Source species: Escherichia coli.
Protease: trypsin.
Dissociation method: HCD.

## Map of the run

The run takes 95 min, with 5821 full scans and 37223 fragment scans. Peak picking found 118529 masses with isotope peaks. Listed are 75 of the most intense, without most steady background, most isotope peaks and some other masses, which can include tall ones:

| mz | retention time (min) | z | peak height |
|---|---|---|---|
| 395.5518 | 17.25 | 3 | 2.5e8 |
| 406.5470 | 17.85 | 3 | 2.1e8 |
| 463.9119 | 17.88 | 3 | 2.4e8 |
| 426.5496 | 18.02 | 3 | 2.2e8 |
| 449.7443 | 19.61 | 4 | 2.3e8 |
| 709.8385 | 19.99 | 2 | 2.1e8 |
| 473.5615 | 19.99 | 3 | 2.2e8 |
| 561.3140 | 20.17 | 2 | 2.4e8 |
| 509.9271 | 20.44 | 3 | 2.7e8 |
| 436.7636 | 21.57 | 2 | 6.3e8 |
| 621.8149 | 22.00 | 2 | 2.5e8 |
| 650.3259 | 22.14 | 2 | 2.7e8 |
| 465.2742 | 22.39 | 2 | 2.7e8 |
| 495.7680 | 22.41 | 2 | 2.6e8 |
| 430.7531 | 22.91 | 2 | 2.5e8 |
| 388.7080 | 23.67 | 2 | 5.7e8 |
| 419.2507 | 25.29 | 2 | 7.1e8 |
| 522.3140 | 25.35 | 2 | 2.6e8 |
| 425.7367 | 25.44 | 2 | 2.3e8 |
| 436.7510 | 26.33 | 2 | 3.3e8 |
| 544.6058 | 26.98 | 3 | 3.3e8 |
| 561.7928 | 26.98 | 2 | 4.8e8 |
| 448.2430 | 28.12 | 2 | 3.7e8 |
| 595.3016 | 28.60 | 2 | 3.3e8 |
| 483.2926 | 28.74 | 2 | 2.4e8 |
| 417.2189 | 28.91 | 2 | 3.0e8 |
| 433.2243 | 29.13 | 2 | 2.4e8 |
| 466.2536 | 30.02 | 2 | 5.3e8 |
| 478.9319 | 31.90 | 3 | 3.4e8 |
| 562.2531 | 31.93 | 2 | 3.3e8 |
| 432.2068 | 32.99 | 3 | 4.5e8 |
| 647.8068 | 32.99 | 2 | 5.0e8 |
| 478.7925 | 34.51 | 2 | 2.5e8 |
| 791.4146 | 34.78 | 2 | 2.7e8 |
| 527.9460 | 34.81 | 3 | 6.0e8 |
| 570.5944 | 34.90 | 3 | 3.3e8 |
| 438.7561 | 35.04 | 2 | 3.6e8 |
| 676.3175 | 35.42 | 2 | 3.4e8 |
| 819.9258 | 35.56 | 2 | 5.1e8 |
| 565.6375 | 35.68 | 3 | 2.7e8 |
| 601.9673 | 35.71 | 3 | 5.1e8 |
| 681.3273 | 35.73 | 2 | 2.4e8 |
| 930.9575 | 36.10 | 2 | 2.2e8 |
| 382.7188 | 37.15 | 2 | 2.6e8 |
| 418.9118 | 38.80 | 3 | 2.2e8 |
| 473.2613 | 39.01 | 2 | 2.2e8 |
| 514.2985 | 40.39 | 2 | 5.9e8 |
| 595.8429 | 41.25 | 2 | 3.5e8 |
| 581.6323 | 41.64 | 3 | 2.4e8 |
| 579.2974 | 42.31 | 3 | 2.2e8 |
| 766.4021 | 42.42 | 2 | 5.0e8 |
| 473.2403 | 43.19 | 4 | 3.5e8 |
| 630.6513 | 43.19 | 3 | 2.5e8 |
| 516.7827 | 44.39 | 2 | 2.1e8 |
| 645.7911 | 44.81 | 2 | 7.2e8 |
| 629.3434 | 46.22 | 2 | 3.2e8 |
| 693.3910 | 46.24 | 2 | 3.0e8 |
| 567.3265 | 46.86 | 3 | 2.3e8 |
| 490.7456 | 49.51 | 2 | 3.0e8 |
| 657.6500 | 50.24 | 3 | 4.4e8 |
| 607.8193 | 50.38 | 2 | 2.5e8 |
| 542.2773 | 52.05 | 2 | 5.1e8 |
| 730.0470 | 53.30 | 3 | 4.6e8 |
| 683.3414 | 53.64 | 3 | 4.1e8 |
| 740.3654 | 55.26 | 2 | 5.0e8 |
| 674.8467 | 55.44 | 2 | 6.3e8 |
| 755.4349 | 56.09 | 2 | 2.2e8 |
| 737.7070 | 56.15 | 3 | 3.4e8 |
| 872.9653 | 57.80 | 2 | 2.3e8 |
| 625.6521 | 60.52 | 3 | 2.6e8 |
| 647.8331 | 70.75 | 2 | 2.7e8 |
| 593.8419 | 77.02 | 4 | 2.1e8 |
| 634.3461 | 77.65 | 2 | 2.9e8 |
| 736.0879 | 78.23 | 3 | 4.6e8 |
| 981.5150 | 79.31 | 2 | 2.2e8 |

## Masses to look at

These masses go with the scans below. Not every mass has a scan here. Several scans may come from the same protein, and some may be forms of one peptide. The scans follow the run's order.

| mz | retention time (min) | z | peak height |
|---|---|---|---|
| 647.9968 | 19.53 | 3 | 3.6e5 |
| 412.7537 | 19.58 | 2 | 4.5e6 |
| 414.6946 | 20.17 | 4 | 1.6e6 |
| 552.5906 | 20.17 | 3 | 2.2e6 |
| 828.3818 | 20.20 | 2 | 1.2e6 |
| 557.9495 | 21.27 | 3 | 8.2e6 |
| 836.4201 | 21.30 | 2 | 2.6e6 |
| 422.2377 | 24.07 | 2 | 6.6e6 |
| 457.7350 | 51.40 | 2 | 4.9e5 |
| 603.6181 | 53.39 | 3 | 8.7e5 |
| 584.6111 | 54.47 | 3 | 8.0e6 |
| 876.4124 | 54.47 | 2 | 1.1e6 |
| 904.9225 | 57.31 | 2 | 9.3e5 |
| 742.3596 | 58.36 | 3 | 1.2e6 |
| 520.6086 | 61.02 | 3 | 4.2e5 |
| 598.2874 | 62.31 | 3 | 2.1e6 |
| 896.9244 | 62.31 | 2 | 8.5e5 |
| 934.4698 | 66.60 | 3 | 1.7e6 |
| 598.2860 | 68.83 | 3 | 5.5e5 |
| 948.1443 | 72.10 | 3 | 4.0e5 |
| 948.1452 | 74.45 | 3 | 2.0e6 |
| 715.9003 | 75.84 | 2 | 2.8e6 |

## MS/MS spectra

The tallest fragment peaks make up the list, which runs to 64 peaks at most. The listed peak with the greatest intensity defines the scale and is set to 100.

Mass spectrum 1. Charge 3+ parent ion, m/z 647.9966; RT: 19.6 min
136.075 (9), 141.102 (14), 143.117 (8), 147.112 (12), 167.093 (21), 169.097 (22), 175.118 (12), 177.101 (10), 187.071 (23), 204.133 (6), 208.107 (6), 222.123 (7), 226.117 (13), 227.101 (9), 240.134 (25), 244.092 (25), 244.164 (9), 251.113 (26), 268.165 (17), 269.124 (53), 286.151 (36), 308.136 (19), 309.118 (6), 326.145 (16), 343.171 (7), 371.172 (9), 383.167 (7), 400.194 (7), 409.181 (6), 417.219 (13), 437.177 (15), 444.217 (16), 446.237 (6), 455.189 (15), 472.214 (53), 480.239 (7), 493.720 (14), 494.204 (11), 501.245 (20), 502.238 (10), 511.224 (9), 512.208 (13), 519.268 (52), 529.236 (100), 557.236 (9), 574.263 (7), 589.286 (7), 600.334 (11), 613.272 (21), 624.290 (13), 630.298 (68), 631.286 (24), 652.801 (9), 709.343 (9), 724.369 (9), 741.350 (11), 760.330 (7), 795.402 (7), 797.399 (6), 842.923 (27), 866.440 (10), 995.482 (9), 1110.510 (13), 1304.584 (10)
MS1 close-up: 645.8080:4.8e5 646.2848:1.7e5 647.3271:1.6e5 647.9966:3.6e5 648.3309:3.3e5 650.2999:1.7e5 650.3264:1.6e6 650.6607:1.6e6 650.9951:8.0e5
Best match: EKPAVLGHDEAAYSK(+57.02)NR (0.70); else anything else (0.30)
Protein: Peptidoglycan-associated lipoprotein (pal, P0A913), if the peptide is right
Ions assigned:
136.075: immonium Y
169.097: b3-H2O 2+
175.118: y1
240.134: b2-H2O
624.290: y10 2+
652.801: y11 2+
709.343: y12 2+
724.369: y5
795.402: y6
842.923: y15 2+
866.440: y7
995.482: y8
1110.510: y9
1304.584: y11

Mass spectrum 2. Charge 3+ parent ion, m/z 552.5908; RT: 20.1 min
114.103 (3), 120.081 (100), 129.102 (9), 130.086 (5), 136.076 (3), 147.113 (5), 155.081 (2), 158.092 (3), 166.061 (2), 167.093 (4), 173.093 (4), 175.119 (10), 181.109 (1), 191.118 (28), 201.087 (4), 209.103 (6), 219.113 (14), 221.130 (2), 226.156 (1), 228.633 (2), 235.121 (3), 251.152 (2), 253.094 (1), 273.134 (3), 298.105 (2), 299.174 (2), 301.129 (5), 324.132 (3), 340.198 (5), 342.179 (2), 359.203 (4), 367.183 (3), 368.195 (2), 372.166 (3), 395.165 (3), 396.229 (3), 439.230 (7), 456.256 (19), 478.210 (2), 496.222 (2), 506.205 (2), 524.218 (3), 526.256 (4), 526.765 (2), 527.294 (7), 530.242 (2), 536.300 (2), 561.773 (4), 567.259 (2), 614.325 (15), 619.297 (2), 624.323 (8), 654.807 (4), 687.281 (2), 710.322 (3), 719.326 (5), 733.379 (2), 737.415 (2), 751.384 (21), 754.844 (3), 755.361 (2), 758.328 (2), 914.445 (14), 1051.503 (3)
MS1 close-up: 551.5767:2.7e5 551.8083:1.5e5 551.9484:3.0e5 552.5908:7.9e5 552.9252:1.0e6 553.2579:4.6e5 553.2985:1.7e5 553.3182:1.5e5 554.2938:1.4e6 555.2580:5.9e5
Best match: FAEADAHYHSAPPSR (0.99)
Protein: Sodium/proline symporter (putP, P07117)
Ions assigned:
120.081: immonium F
136.076: immonium Y
158.092: y1-NH3
173.093: internal AE-CO
175.119: y1
181.109: internal AH-CO
191.118: a2
201.087: internal AE
209.103: internal AH
219.113: b2
228.633: y4 2+
273.134: internal HY-CO
301.129: internal HY
324.132: internal DAH
342.179: y3-NH3
359.203: y3
372.166: internal AHY
395.165: internal ADAH
439.230: y4-NH3
456.256: y4
526.256: y9 2+
527.294: y5
561.773: y10 2+
614.325: y6
654.807: y12 2+
710.322: y13-H2O 2+
719.326: y13 2+
733.379: y7-H2O
751.384: y7
754.844: y14 2+
914.445: y8
1051.503: y9

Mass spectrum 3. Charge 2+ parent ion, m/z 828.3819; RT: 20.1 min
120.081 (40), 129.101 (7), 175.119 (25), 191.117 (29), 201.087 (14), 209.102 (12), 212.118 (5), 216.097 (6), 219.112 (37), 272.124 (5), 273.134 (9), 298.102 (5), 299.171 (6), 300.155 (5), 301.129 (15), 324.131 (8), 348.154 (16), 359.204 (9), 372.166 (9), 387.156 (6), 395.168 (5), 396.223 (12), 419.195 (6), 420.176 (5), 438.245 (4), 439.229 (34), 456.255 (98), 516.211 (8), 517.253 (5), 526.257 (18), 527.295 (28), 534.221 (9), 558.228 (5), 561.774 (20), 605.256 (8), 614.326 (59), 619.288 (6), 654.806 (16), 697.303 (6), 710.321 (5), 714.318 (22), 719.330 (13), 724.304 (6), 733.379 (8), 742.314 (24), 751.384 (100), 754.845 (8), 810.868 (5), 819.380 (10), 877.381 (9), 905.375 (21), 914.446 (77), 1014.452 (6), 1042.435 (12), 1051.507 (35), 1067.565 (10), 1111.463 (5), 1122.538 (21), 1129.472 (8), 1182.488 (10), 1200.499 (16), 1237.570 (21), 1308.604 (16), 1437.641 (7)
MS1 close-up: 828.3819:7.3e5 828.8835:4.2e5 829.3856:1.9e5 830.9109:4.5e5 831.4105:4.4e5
The same neutral mass as scan 2, at another charge and at about the same time. The peaks in common include that scan's y7, y8, y9, y9 2+, y10 2+, y12 2+, y13 2+ and y14 2+.
Best match: FAEADAHYHSAPPSR (0.99)
Protein: Sodium/proline symporter (putP, P07117)
Ions assigned:
120.081: immonium F
175.119: y1
191.117: a2
201.087: internal AE
209.102: internal AH
219.112: b2
272.124: internal AEA
273.134: internal HY-CO
301.129: internal HY
324.131: internal DAH
348.154: b3
359.204: y3
372.166: internal AHY
395.168: internal ADAH
419.195: b4
438.245: y4-H2O
439.229: y4-NH3
456.255: y4
516.211: b5-H2O
517.253: y9-H2O 2+
526.257: y9 2+
527.295: y5
534.221: b5
561.774: y10 2+
605.256: b6
614.326: y6
619.288: y11 2+
654.806: y12 2+
710.321: y13-H2O 2+
714.318: a7
719.330: y13 2+
724.304: b7-H2O
733.379: y7-H2O
742.314: b7
751.384: y7
754.845: y14 2+
819.380: precursor-H2O 2+
877.381: a8
905.375: b8
914.446: y8
1042.435: b9
1051.507: y9
1111.463: b10-H2O
1122.538: y10
1129.472: b10
1182.488: b11-H2O
1200.499: b11
1237.570: y11
1308.604: y12
1437.641: y13

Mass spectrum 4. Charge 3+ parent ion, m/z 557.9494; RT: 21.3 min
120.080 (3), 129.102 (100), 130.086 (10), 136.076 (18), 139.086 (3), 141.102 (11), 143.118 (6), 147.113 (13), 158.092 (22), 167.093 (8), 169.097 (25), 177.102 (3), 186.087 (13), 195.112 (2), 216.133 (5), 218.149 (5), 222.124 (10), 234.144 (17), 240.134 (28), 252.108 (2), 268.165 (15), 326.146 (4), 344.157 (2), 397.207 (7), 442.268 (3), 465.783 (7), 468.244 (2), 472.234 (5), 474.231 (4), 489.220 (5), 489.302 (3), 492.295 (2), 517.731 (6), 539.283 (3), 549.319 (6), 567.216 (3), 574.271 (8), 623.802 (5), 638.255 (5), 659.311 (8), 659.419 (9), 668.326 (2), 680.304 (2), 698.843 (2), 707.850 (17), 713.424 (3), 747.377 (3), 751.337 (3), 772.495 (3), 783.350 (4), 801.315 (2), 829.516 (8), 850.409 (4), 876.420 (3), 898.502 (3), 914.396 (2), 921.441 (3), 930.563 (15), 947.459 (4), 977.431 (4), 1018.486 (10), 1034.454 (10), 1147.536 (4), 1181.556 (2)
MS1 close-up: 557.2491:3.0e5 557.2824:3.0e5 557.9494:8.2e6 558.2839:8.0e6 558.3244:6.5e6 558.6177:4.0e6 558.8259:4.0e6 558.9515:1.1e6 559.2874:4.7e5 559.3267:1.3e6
Best match: EKPAVLGH(+57.02)DEAAYSK (0.90)
Protein: Peptidoglycan-associated lipoprotein (pal, P0A913)
Ions assigned:
129.102: y1-H2O
130.086: y1-NH3
136.076: immonium Y
147.113: y1
169.097: b3-H2O 2+
216.133: y2-H2O
234.144: y2
240.134: b2-H2O
268.165: internal PAV
397.207: y3
468.244: y4
472.234: y13 3+
489.220: y8 2+
517.731: y9 2+
539.283: y5
574.271: y10 2+
623.802: y11 2+
668.326: y6
698.843: y13-H2O 2+
707.850: y13 2+
783.350: y7
977.431: y8
1034.454: y9
1147.536: y10

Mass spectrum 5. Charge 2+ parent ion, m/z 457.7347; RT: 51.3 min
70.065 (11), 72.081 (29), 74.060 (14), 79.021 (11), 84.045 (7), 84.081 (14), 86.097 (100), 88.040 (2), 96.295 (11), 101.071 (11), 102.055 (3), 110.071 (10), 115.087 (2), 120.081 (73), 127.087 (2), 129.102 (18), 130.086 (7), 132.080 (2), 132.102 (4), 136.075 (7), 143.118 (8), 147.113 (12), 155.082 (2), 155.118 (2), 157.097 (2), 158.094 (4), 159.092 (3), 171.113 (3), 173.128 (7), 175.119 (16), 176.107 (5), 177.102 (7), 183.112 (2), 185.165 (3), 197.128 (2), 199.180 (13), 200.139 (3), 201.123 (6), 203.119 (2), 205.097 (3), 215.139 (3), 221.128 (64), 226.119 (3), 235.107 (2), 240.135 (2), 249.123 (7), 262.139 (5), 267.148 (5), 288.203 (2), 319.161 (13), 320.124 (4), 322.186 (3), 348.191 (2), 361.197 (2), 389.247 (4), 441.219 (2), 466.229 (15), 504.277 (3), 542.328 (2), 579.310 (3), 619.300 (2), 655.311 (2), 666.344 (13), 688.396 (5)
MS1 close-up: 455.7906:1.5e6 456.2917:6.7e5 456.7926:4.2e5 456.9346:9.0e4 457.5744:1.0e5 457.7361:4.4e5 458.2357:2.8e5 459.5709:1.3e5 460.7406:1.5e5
Best match: TFSLFGDK (0.99)
Protein: Valine--pyruvate aminotransferase (avtA, P09053)
Ions assigned:
74.060: a1
84.081: immonium K-NH3
86.097: immonium L/I
88.040: immonium D
120.081: immonium F
129.102: y1-H2O
130.086: y1-NH3
147.113: y1
173.128: internal SL-CO
177.102: internal FG-CO
183.112: internal SL-H2O
201.123: internal SL
205.097: internal FG
221.128: a2
235.107: internal FS
249.123: b2
262.139: y2
319.161: y3
320.124: internal FGD
348.191: internal FSL
466.229: y4
579.310: y5
666.344: y6

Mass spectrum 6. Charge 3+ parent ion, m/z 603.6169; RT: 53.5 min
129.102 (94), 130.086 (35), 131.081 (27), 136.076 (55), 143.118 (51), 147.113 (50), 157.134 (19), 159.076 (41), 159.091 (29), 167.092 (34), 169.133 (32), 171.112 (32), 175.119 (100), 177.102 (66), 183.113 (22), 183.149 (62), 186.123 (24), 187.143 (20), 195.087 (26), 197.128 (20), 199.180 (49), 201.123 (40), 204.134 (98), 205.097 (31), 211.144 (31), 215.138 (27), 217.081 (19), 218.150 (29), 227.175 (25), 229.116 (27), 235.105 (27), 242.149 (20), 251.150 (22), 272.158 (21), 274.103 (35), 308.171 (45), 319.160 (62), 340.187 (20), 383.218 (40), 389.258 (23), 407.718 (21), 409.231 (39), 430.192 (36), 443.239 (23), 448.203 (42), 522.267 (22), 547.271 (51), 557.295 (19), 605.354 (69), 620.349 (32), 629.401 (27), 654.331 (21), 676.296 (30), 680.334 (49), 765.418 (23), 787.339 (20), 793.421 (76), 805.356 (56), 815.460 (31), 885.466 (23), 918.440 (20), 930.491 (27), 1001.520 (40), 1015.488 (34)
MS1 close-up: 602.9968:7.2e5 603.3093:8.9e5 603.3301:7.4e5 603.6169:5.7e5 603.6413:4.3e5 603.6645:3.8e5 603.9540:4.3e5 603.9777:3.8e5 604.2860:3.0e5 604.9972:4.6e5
Best match: SDFAQM(+15.99)LDAH(+57.02)ANFLR (0.40); else anything else (0.60)
Protein: Peptidoglycan-associated lipoprotein (pal, P0A913), if the peptide is right
Ions assigned:
175.119: y1
407.718: y6 2+
443.239: y7 2+
557.295: y9 2+
620.349: y5
885.466: y7

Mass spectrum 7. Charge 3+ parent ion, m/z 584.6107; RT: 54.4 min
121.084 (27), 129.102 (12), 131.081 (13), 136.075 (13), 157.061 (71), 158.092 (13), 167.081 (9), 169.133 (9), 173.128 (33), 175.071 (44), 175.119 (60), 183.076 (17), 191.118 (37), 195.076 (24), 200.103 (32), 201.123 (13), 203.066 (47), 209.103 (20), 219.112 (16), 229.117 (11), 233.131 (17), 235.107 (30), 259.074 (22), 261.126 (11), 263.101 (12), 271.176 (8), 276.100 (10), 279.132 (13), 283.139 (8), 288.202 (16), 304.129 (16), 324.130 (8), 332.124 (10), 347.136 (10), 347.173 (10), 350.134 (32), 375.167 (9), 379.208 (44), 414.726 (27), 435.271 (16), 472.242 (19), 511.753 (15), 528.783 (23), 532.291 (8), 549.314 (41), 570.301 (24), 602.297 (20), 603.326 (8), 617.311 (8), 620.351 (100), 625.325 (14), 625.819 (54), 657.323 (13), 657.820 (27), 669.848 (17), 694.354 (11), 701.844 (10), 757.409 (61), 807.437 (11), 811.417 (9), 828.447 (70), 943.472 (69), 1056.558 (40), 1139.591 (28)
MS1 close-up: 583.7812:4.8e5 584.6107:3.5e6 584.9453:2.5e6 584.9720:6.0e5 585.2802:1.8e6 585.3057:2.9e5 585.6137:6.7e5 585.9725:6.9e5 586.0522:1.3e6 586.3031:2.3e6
Best match: SDFAQM(+15.99)LDAHANFLR (0.99)
Protein: Peptidoglycan-associated lipoprotein (pal, P0A913)
Ions assigned:
158.092: y1-NH3
175.071: a2
175.119: y1
191.118: internal FA-CO
200.103: internal AQ
201.123: internal LD-CO
203.066: b2
209.103: internal AH
219.112: internal FA
229.117: internal LD
233.131: internal M(+15.99)L-CO
235.107: internal DF-CO
261.126: internal M(+15.99)L
263.101: internal DF
271.176: y2-NH3
276.100: internal QM(+15.99)
288.202: y2
324.130: internal DAH
332.124: b3-H2O
347.136: internal AQM(+15.99)
347.173: internal FAQ
350.134: b3
379.208: y6 2+
414.726: y7 2+
435.271: y3
472.242: y8 2+
528.783: y9 2+
532.291: y4-NH3
549.314: y4
570.301: y10-CH4SO 2+
602.297: y10 2+
603.326: y5-NH3
620.351: y5
657.323: y11-H2O 2+
657.820: y11-NH3 2+
669.848: y12-CH4SO 2+
701.844: y12 2+
757.409: y6
811.417: y7-NH3
828.447: y7
943.472: y8
1056.558: y9
1139.591: y10-CH4SO

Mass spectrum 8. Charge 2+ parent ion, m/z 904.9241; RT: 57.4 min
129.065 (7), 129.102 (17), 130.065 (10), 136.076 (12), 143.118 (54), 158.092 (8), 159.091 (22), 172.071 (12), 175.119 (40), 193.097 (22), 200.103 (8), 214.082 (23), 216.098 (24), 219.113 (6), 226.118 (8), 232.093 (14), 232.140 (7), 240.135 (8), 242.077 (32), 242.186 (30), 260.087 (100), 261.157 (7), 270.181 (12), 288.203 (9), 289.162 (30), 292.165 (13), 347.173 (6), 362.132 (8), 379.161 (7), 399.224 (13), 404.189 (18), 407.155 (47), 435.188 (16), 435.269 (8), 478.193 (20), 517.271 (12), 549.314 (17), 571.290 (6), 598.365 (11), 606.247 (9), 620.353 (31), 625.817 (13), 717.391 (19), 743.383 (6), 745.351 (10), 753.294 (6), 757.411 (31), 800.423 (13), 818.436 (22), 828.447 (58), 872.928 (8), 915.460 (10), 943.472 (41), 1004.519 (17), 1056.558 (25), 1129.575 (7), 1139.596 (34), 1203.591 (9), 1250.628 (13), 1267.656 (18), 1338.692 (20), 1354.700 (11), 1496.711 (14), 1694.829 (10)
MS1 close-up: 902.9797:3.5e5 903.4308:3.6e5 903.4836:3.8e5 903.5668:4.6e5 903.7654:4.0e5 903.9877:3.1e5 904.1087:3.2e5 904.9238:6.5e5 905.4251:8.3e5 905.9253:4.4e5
Relative to scan 7, the neutral mass is about 57.02 Da heavier. Shared peaks include scan 7's y2, y3, y4, y5, y6, y7, y8 and y9. Moved by the same mass: scan 7's b2 to 260.087, b3 to 407.155.
Best match: (+57.02)-SDFAQM(+15.99)LDAHANFLR (0.75); else anything else (0.25)
Protein: Peptidoglycan-associated lipoprotein (pal, P0A913), if the peptide is right
Ions assigned:
158.092: y1-NH3
175.119: y1
200.103: internal AQ
219.113: internal FA
232.093: a2
242.077: b2-H2O
260.087: b2
288.203: y2
347.173: internal FAQ
379.161: a3
407.155: b3
435.269: y3
478.193: b4
549.314: y4
606.247: b5
620.353: y5
753.294: b6
757.411: y6
828.447: y7
872.928: precursor-CH4SO 2+
943.472: y8
1056.558: y9
1139.596: y10-CH4SO
1203.591: y10
1267.656: y11-CH4SO
1338.692: y12-CH4SO

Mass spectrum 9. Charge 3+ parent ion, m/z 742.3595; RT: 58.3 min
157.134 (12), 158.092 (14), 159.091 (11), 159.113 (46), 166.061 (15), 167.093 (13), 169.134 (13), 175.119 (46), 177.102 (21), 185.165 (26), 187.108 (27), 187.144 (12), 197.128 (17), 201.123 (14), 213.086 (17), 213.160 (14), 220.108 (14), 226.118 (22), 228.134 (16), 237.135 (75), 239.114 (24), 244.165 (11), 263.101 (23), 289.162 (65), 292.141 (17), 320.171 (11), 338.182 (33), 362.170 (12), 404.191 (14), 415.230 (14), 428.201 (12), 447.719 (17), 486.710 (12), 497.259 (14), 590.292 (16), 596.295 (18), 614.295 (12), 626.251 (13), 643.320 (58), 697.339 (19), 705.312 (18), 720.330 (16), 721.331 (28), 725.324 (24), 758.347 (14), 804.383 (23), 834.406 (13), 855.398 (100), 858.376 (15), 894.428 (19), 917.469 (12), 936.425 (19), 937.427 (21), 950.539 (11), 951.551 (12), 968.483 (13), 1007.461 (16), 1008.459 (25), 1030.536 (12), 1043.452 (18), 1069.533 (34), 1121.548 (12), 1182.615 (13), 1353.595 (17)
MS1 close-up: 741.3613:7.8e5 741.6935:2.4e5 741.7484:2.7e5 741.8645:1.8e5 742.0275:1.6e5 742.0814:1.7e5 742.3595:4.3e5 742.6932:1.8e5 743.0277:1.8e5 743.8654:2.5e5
Best match: VHTEYNNNALTLPDYFTGR (0.99)
Protein: Sodium/proline symporter (putP, P07117)
Ions assigned:
158.092: y1-NH3
175.119: y1
237.135: b2
320.171: b3-H2O
338.182: b3
428.201: y7 2+
486.710: b8 2+
643.320: y5
758.347: y6
855.398: y7
858.376: b7
968.483: y8
1043.452: b9
1069.533: y9
1182.615: y10

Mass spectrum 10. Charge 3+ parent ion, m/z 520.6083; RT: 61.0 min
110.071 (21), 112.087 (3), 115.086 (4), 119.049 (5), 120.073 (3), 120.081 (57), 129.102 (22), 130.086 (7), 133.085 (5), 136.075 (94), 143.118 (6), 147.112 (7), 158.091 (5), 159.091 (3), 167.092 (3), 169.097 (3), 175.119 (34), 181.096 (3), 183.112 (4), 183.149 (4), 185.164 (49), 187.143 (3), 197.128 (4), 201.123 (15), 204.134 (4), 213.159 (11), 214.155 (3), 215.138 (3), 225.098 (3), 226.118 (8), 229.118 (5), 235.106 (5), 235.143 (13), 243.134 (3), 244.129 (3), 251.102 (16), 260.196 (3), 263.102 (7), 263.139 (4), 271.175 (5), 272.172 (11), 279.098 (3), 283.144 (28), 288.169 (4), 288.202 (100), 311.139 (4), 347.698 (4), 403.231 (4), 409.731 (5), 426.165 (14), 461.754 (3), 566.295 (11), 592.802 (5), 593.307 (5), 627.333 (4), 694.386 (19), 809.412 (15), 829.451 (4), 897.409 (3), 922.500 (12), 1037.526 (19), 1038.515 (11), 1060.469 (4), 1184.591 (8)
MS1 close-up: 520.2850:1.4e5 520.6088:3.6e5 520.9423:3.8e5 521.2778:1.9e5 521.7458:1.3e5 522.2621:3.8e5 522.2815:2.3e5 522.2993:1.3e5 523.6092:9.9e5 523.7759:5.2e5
Best match: IVYFDLDKYDIR (0.99)
Protein: Peptidoglycan-associated lipoprotein (pal, P0A913)
Ions assigned:
112.087: immonium R-NH3
120.081: immonium F
136.075: immonium Y
158.091: y1-NH3
175.119: y1
185.164: a2
201.123: internal DL-CO
213.159: b2
229.118: internal DL
235.106: internal FD-CO
235.143: internal VY-CO
244.129: internal DK
251.102: internal YD-CO
263.102: internal FD
263.139: internal VY
271.175: y2-NH3
279.098: internal YD
283.144: internal YF-CO
288.202: y2
311.139: internal YF
347.698: y5 2+
403.231: y3
426.165: internal YFD
461.754: y7 2+
566.295: y4
592.802: y9 2+
593.307: y9 2+ iso1
694.386: y5
809.412: y6
922.500: y7
1037.526: y8
1184.591: y9

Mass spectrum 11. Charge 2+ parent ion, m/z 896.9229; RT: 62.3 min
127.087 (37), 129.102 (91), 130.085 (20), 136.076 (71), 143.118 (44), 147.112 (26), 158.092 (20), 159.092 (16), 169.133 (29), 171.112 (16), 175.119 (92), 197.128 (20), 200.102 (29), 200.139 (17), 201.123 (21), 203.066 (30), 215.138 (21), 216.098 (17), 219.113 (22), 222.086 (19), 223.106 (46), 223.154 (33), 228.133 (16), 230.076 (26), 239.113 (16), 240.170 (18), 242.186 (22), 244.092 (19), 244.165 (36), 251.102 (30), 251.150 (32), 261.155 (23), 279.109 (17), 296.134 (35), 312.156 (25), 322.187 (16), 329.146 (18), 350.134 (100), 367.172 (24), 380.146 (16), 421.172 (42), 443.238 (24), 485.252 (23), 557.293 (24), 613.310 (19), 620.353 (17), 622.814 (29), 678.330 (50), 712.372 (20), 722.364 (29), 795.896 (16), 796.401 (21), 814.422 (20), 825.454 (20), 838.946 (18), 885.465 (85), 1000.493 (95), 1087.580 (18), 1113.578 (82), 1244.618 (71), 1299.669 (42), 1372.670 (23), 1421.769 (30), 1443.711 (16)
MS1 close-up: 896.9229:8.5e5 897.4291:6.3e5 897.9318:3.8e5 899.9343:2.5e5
Against scan 7, the neutral mass is about 41.02 Da heavier. Shared peaks include scan 7's b2, b3, y1 and y5. Moved by the same mass, divided by the ion's charge: scan 7's y10 2+ to 622.814, y12 2+ to 722.364.
Best match: SDFAQMLDAH(+57.02)ANFLR (0.90)
Protein: Peptidoglycan-associated lipoprotein (pal, P0A913)
Ions assigned:
158.092: y1-NH3
175.119: y1
200.102: internal AQ
203.066: b2
219.113: internal FA
350.134: b3
421.172: b4
443.238: y7 2+
557.293: y9 2+
620.353: y5
622.814: y10 2+
678.330: y11-NH3 2+
722.364: y12 2+
795.896: y13 2+
796.401: y13 2+ iso1
814.422: y6
885.465: y7
1000.493: y8
1113.578: y9
1244.618: y10
1372.670: y11
1443.711: y12

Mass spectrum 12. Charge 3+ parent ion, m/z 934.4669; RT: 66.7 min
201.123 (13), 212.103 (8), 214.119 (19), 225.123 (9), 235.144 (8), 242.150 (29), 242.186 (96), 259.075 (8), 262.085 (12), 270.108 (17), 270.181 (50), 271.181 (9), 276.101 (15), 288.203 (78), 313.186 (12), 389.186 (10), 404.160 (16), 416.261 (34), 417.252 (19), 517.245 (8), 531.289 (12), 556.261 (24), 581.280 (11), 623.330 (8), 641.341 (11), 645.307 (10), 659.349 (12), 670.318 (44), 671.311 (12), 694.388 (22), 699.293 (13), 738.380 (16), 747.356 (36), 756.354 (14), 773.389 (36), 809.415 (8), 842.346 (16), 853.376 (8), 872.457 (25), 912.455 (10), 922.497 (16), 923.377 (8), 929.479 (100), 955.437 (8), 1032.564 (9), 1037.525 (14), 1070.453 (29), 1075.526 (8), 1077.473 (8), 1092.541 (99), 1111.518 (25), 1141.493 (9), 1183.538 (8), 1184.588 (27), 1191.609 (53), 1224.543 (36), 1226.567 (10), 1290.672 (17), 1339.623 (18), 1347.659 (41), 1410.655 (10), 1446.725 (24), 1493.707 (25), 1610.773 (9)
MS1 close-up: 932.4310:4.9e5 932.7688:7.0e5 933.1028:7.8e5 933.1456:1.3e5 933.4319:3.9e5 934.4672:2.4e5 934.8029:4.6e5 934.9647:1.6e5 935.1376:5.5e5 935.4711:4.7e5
Compared with scan 10, this peptide measures about 1241.58 Da heavier. Shared peaks include that scan's y2, y5, y6, y7, y8 and y9.
Best match: LQM(+15.99)QQLQQNNIVYFDLDKYDIR (0.99)
Protein: Peptidoglycan-associated lipoprotein (pal, P0A913)
Ions assigned:
225.123: b2-NH3
242.150: b2
288.203: y2
389.186: b3
404.160: internal QM(+15.99)Q
517.245: b4
645.307: b5
694.388: y5
809.415: y6
922.497: y7
1037.525: y8
1111.518: b9-NH3
1184.588: y9
1347.659: y10
1446.725: y11

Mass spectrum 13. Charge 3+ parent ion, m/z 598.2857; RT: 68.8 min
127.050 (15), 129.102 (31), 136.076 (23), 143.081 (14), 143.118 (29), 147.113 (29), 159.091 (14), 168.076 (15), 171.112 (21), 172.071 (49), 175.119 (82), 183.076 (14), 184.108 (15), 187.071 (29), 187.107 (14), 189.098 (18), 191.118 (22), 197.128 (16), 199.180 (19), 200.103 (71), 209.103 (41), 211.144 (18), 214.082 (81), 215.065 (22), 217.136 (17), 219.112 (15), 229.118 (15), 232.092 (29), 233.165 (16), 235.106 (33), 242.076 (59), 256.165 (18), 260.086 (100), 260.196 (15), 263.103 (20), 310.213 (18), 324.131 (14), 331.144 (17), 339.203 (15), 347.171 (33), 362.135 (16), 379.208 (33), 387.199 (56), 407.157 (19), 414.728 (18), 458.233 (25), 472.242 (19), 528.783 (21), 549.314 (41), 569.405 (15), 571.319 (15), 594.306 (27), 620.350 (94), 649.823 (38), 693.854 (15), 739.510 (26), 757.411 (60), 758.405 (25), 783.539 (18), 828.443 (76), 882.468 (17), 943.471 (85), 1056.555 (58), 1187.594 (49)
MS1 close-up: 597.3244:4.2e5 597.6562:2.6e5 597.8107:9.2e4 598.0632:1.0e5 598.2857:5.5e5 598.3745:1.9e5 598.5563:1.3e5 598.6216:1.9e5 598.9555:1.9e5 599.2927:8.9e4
Compared with scan 7, the neutral mass is about 41.03 Da heavier. The peaks in common include scan 7's y6, y6 2+, y7, y7 2+, y8, y8 2+, y9 and y9 2+.
Best match: (+57.02)-SDFAQMLDAHANFLR (0.70); else anything else (0.30)
Protein: Peptidoglycan-associated lipoprotein (pal, P0A913), if the peptide is right
Ions assigned:
175.119: y1
187.071: internal DA
191.118: internal FA-CO
200.103: internal AQ
209.103: internal AH
219.112: internal FA
229.118: internal LD
232.092: a2
235.106: internal DF-CO
242.076: b2-H2O
260.086: b2
263.103: internal DF
324.131: internal DAH
331.144: internal AQM
347.171: internal FAQ
379.208: y6 2+
407.157: b3
414.728: y7 2+
472.242: y8 2+
528.783: y9 2+
549.314: y4
594.306: y10 2+
620.350: y5
649.823: y11-NH3 2+
693.854: y12 2+
757.411: y6
828.443: y7
943.471: y8
1056.555: y9
1187.594: y10

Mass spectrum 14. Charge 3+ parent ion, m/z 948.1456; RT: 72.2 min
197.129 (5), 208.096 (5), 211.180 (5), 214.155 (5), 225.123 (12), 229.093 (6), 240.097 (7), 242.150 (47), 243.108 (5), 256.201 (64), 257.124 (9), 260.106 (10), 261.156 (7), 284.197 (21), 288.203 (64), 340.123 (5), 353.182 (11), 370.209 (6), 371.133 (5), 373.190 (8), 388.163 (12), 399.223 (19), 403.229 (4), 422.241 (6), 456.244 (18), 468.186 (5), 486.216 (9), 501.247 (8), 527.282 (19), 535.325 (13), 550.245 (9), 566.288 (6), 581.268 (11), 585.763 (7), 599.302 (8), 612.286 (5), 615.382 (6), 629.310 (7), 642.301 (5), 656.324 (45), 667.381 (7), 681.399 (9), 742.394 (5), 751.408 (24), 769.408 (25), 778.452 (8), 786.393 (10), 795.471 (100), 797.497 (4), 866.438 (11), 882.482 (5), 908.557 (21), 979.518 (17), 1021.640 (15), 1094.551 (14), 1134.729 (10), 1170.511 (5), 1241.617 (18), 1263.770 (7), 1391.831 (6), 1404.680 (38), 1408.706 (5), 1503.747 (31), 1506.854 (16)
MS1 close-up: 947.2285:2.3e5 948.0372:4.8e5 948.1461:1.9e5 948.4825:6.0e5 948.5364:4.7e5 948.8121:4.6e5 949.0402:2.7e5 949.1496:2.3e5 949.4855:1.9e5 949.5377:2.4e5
Compared with scan 10, this peptide measures about 1282.61 Da heavier. Shared peaks include scan 10's y2, y3 and y4.
Best match: LQMQQLQQNNIVYFDLDK(+57.02)YDIR (0.90)
Protein: Peptidoglycan-associated lipoprotein (pal, P0A913)
Ions assigned:
214.155: a2
225.123: b2-NH3
242.150: b2
288.203: y2
370.209: internal QQL
373.190: b3
388.163: internal QMQ
403.229: y3
501.247: b4
566.288: y4
612.286: b5-NH3
629.310: b5
742.394: b6
751.408: y5
866.438: y6
979.518: y7
1094.551: y8
1241.617: y9
1404.680: y10
1503.747: y11

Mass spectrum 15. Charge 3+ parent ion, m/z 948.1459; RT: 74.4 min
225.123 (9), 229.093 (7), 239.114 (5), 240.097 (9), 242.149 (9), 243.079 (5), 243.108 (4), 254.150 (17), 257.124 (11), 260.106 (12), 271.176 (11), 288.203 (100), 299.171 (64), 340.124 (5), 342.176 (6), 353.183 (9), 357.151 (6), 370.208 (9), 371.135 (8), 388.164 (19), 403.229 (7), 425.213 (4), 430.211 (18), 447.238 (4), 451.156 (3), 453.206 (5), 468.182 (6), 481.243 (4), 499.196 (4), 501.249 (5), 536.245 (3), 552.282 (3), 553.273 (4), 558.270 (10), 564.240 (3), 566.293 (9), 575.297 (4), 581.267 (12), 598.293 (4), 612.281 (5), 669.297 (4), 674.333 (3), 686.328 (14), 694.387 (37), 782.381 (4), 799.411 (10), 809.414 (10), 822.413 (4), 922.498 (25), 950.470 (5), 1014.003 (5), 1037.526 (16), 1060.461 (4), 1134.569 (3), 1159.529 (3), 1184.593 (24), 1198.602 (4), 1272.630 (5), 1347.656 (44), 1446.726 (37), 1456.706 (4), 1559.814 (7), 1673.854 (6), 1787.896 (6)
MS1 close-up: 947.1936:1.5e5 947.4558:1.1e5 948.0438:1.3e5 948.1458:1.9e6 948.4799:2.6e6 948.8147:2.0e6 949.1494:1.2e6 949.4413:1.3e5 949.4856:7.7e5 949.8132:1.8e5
Same precursor as scan 14, but 2 min later. A modification may sit on another residue here, which would move the fragments between the two sites. The peaks in common include that scan's y2, y3 and y4.
Best match: (+57.02)-LQMQQLQQNNIVYFDLDKYDIR (0.70); else anything else (0.30)
Protein: Peptidoglycan-associated lipoprotein (pal, P0A913), if the peptide is right
Ions assigned:
229.093: internal NN
242.149: internal QL
243.108: internal QN
257.124: internal QQ
260.106: internal QM
271.176: a2
288.203: y2
299.171: b2
342.176: internal NNI
357.151: internal QNN
370.208: internal QQL
388.164: internal QMQ
403.229: y3
430.211: b3
501.249: internal MQQL
558.270: b4
566.293: y4
669.297: b5-NH3
674.333: y10 2+
686.328: b5
694.387: y5
782.381: b6-NH3
799.411: b6
809.414: y6
922.498: y7
1014.003: y16-NH3 2+
1037.526: y8
1134.569: y18-NH3 2+
1184.593: y9
1198.602: y19-NH3 2+
1272.630: y20 2+
1347.656: y10
1446.726: y11
1559.814: y12
1673.854: y13
1787.896: y14

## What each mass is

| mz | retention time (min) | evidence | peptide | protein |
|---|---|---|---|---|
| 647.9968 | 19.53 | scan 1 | EKPAVLGHDEAAYSK(+57.02)NR (uncertain) | pal, if the peptide is right |
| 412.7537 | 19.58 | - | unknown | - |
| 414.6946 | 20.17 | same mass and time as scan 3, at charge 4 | FAEADAHYHSAPPSR | putP |
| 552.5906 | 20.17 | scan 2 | FAEADAHYHSAPPSR | putP |
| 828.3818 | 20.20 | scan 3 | FAEADAHYHSAPPSR | putP |
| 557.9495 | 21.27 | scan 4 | EKPAVLGH(+57.02)DEAAYSK | pal |
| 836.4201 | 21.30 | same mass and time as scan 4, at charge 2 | EKPAVLGH(+57.02)DEAAYSK | pal |
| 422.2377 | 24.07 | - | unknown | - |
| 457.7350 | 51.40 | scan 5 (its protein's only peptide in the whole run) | TFSLFGDK | avtA (rests on one peptide) |
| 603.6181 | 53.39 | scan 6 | SDFAQM(+15.99)LDAH(+57.02)ANFLR (only a guess) | pal, if the peptide is right |
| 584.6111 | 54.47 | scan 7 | SDFAQM(+15.99)LDAHANFLR | pal |
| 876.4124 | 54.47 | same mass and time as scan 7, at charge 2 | SDFAQM(+15.99)LDAHANFLR | pal |
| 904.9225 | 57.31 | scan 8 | (+57.02)-SDFAQM(+15.99)LDAHANFLR (uncertain) | pal, if the peptide is right |
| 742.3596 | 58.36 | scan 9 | VHTEYNNNALTLPDYFTGR | putP |
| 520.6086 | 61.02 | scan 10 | IVYFDLDKYDIR | pal |
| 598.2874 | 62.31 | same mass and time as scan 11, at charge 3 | SDFAQMLDAH(+57.02)ANFLR | pal |
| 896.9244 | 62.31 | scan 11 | SDFAQMLDAH(+57.02)ANFLR | pal |
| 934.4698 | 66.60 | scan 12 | LQM(+15.99)QQLQQNNIVYFDLDKYDIR | pal |
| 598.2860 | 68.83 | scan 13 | (+57.02)-SDFAQMLDAHANFLR (uncertain) | pal, if the peptide is right |
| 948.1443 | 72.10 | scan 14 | LQMQQLQQNNIVYFDLDK(+57.02)YDIR | pal |
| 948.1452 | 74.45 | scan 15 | (+57.02)-LQMQQLQQNNIVYFDLDKYDIR (uncertain) | pal, if the peptide is right |
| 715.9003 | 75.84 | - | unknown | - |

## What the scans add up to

- Scans 2, 3 and 9: 2 peptides of Sodium/proline symporter (putP, P07117). These scans cover residues 99-117 and 484-498 of its 502 residues.
- Scans 4, 7, 10, 11, 12 and 14: 4 peptides of Peptidoglycan-associated lipoprotein (pal, P0A913). These scans cover residues 60-96 and 151-165 of its 173 residues. Scans 1, 6, 8, 13 and 15 may belong here too.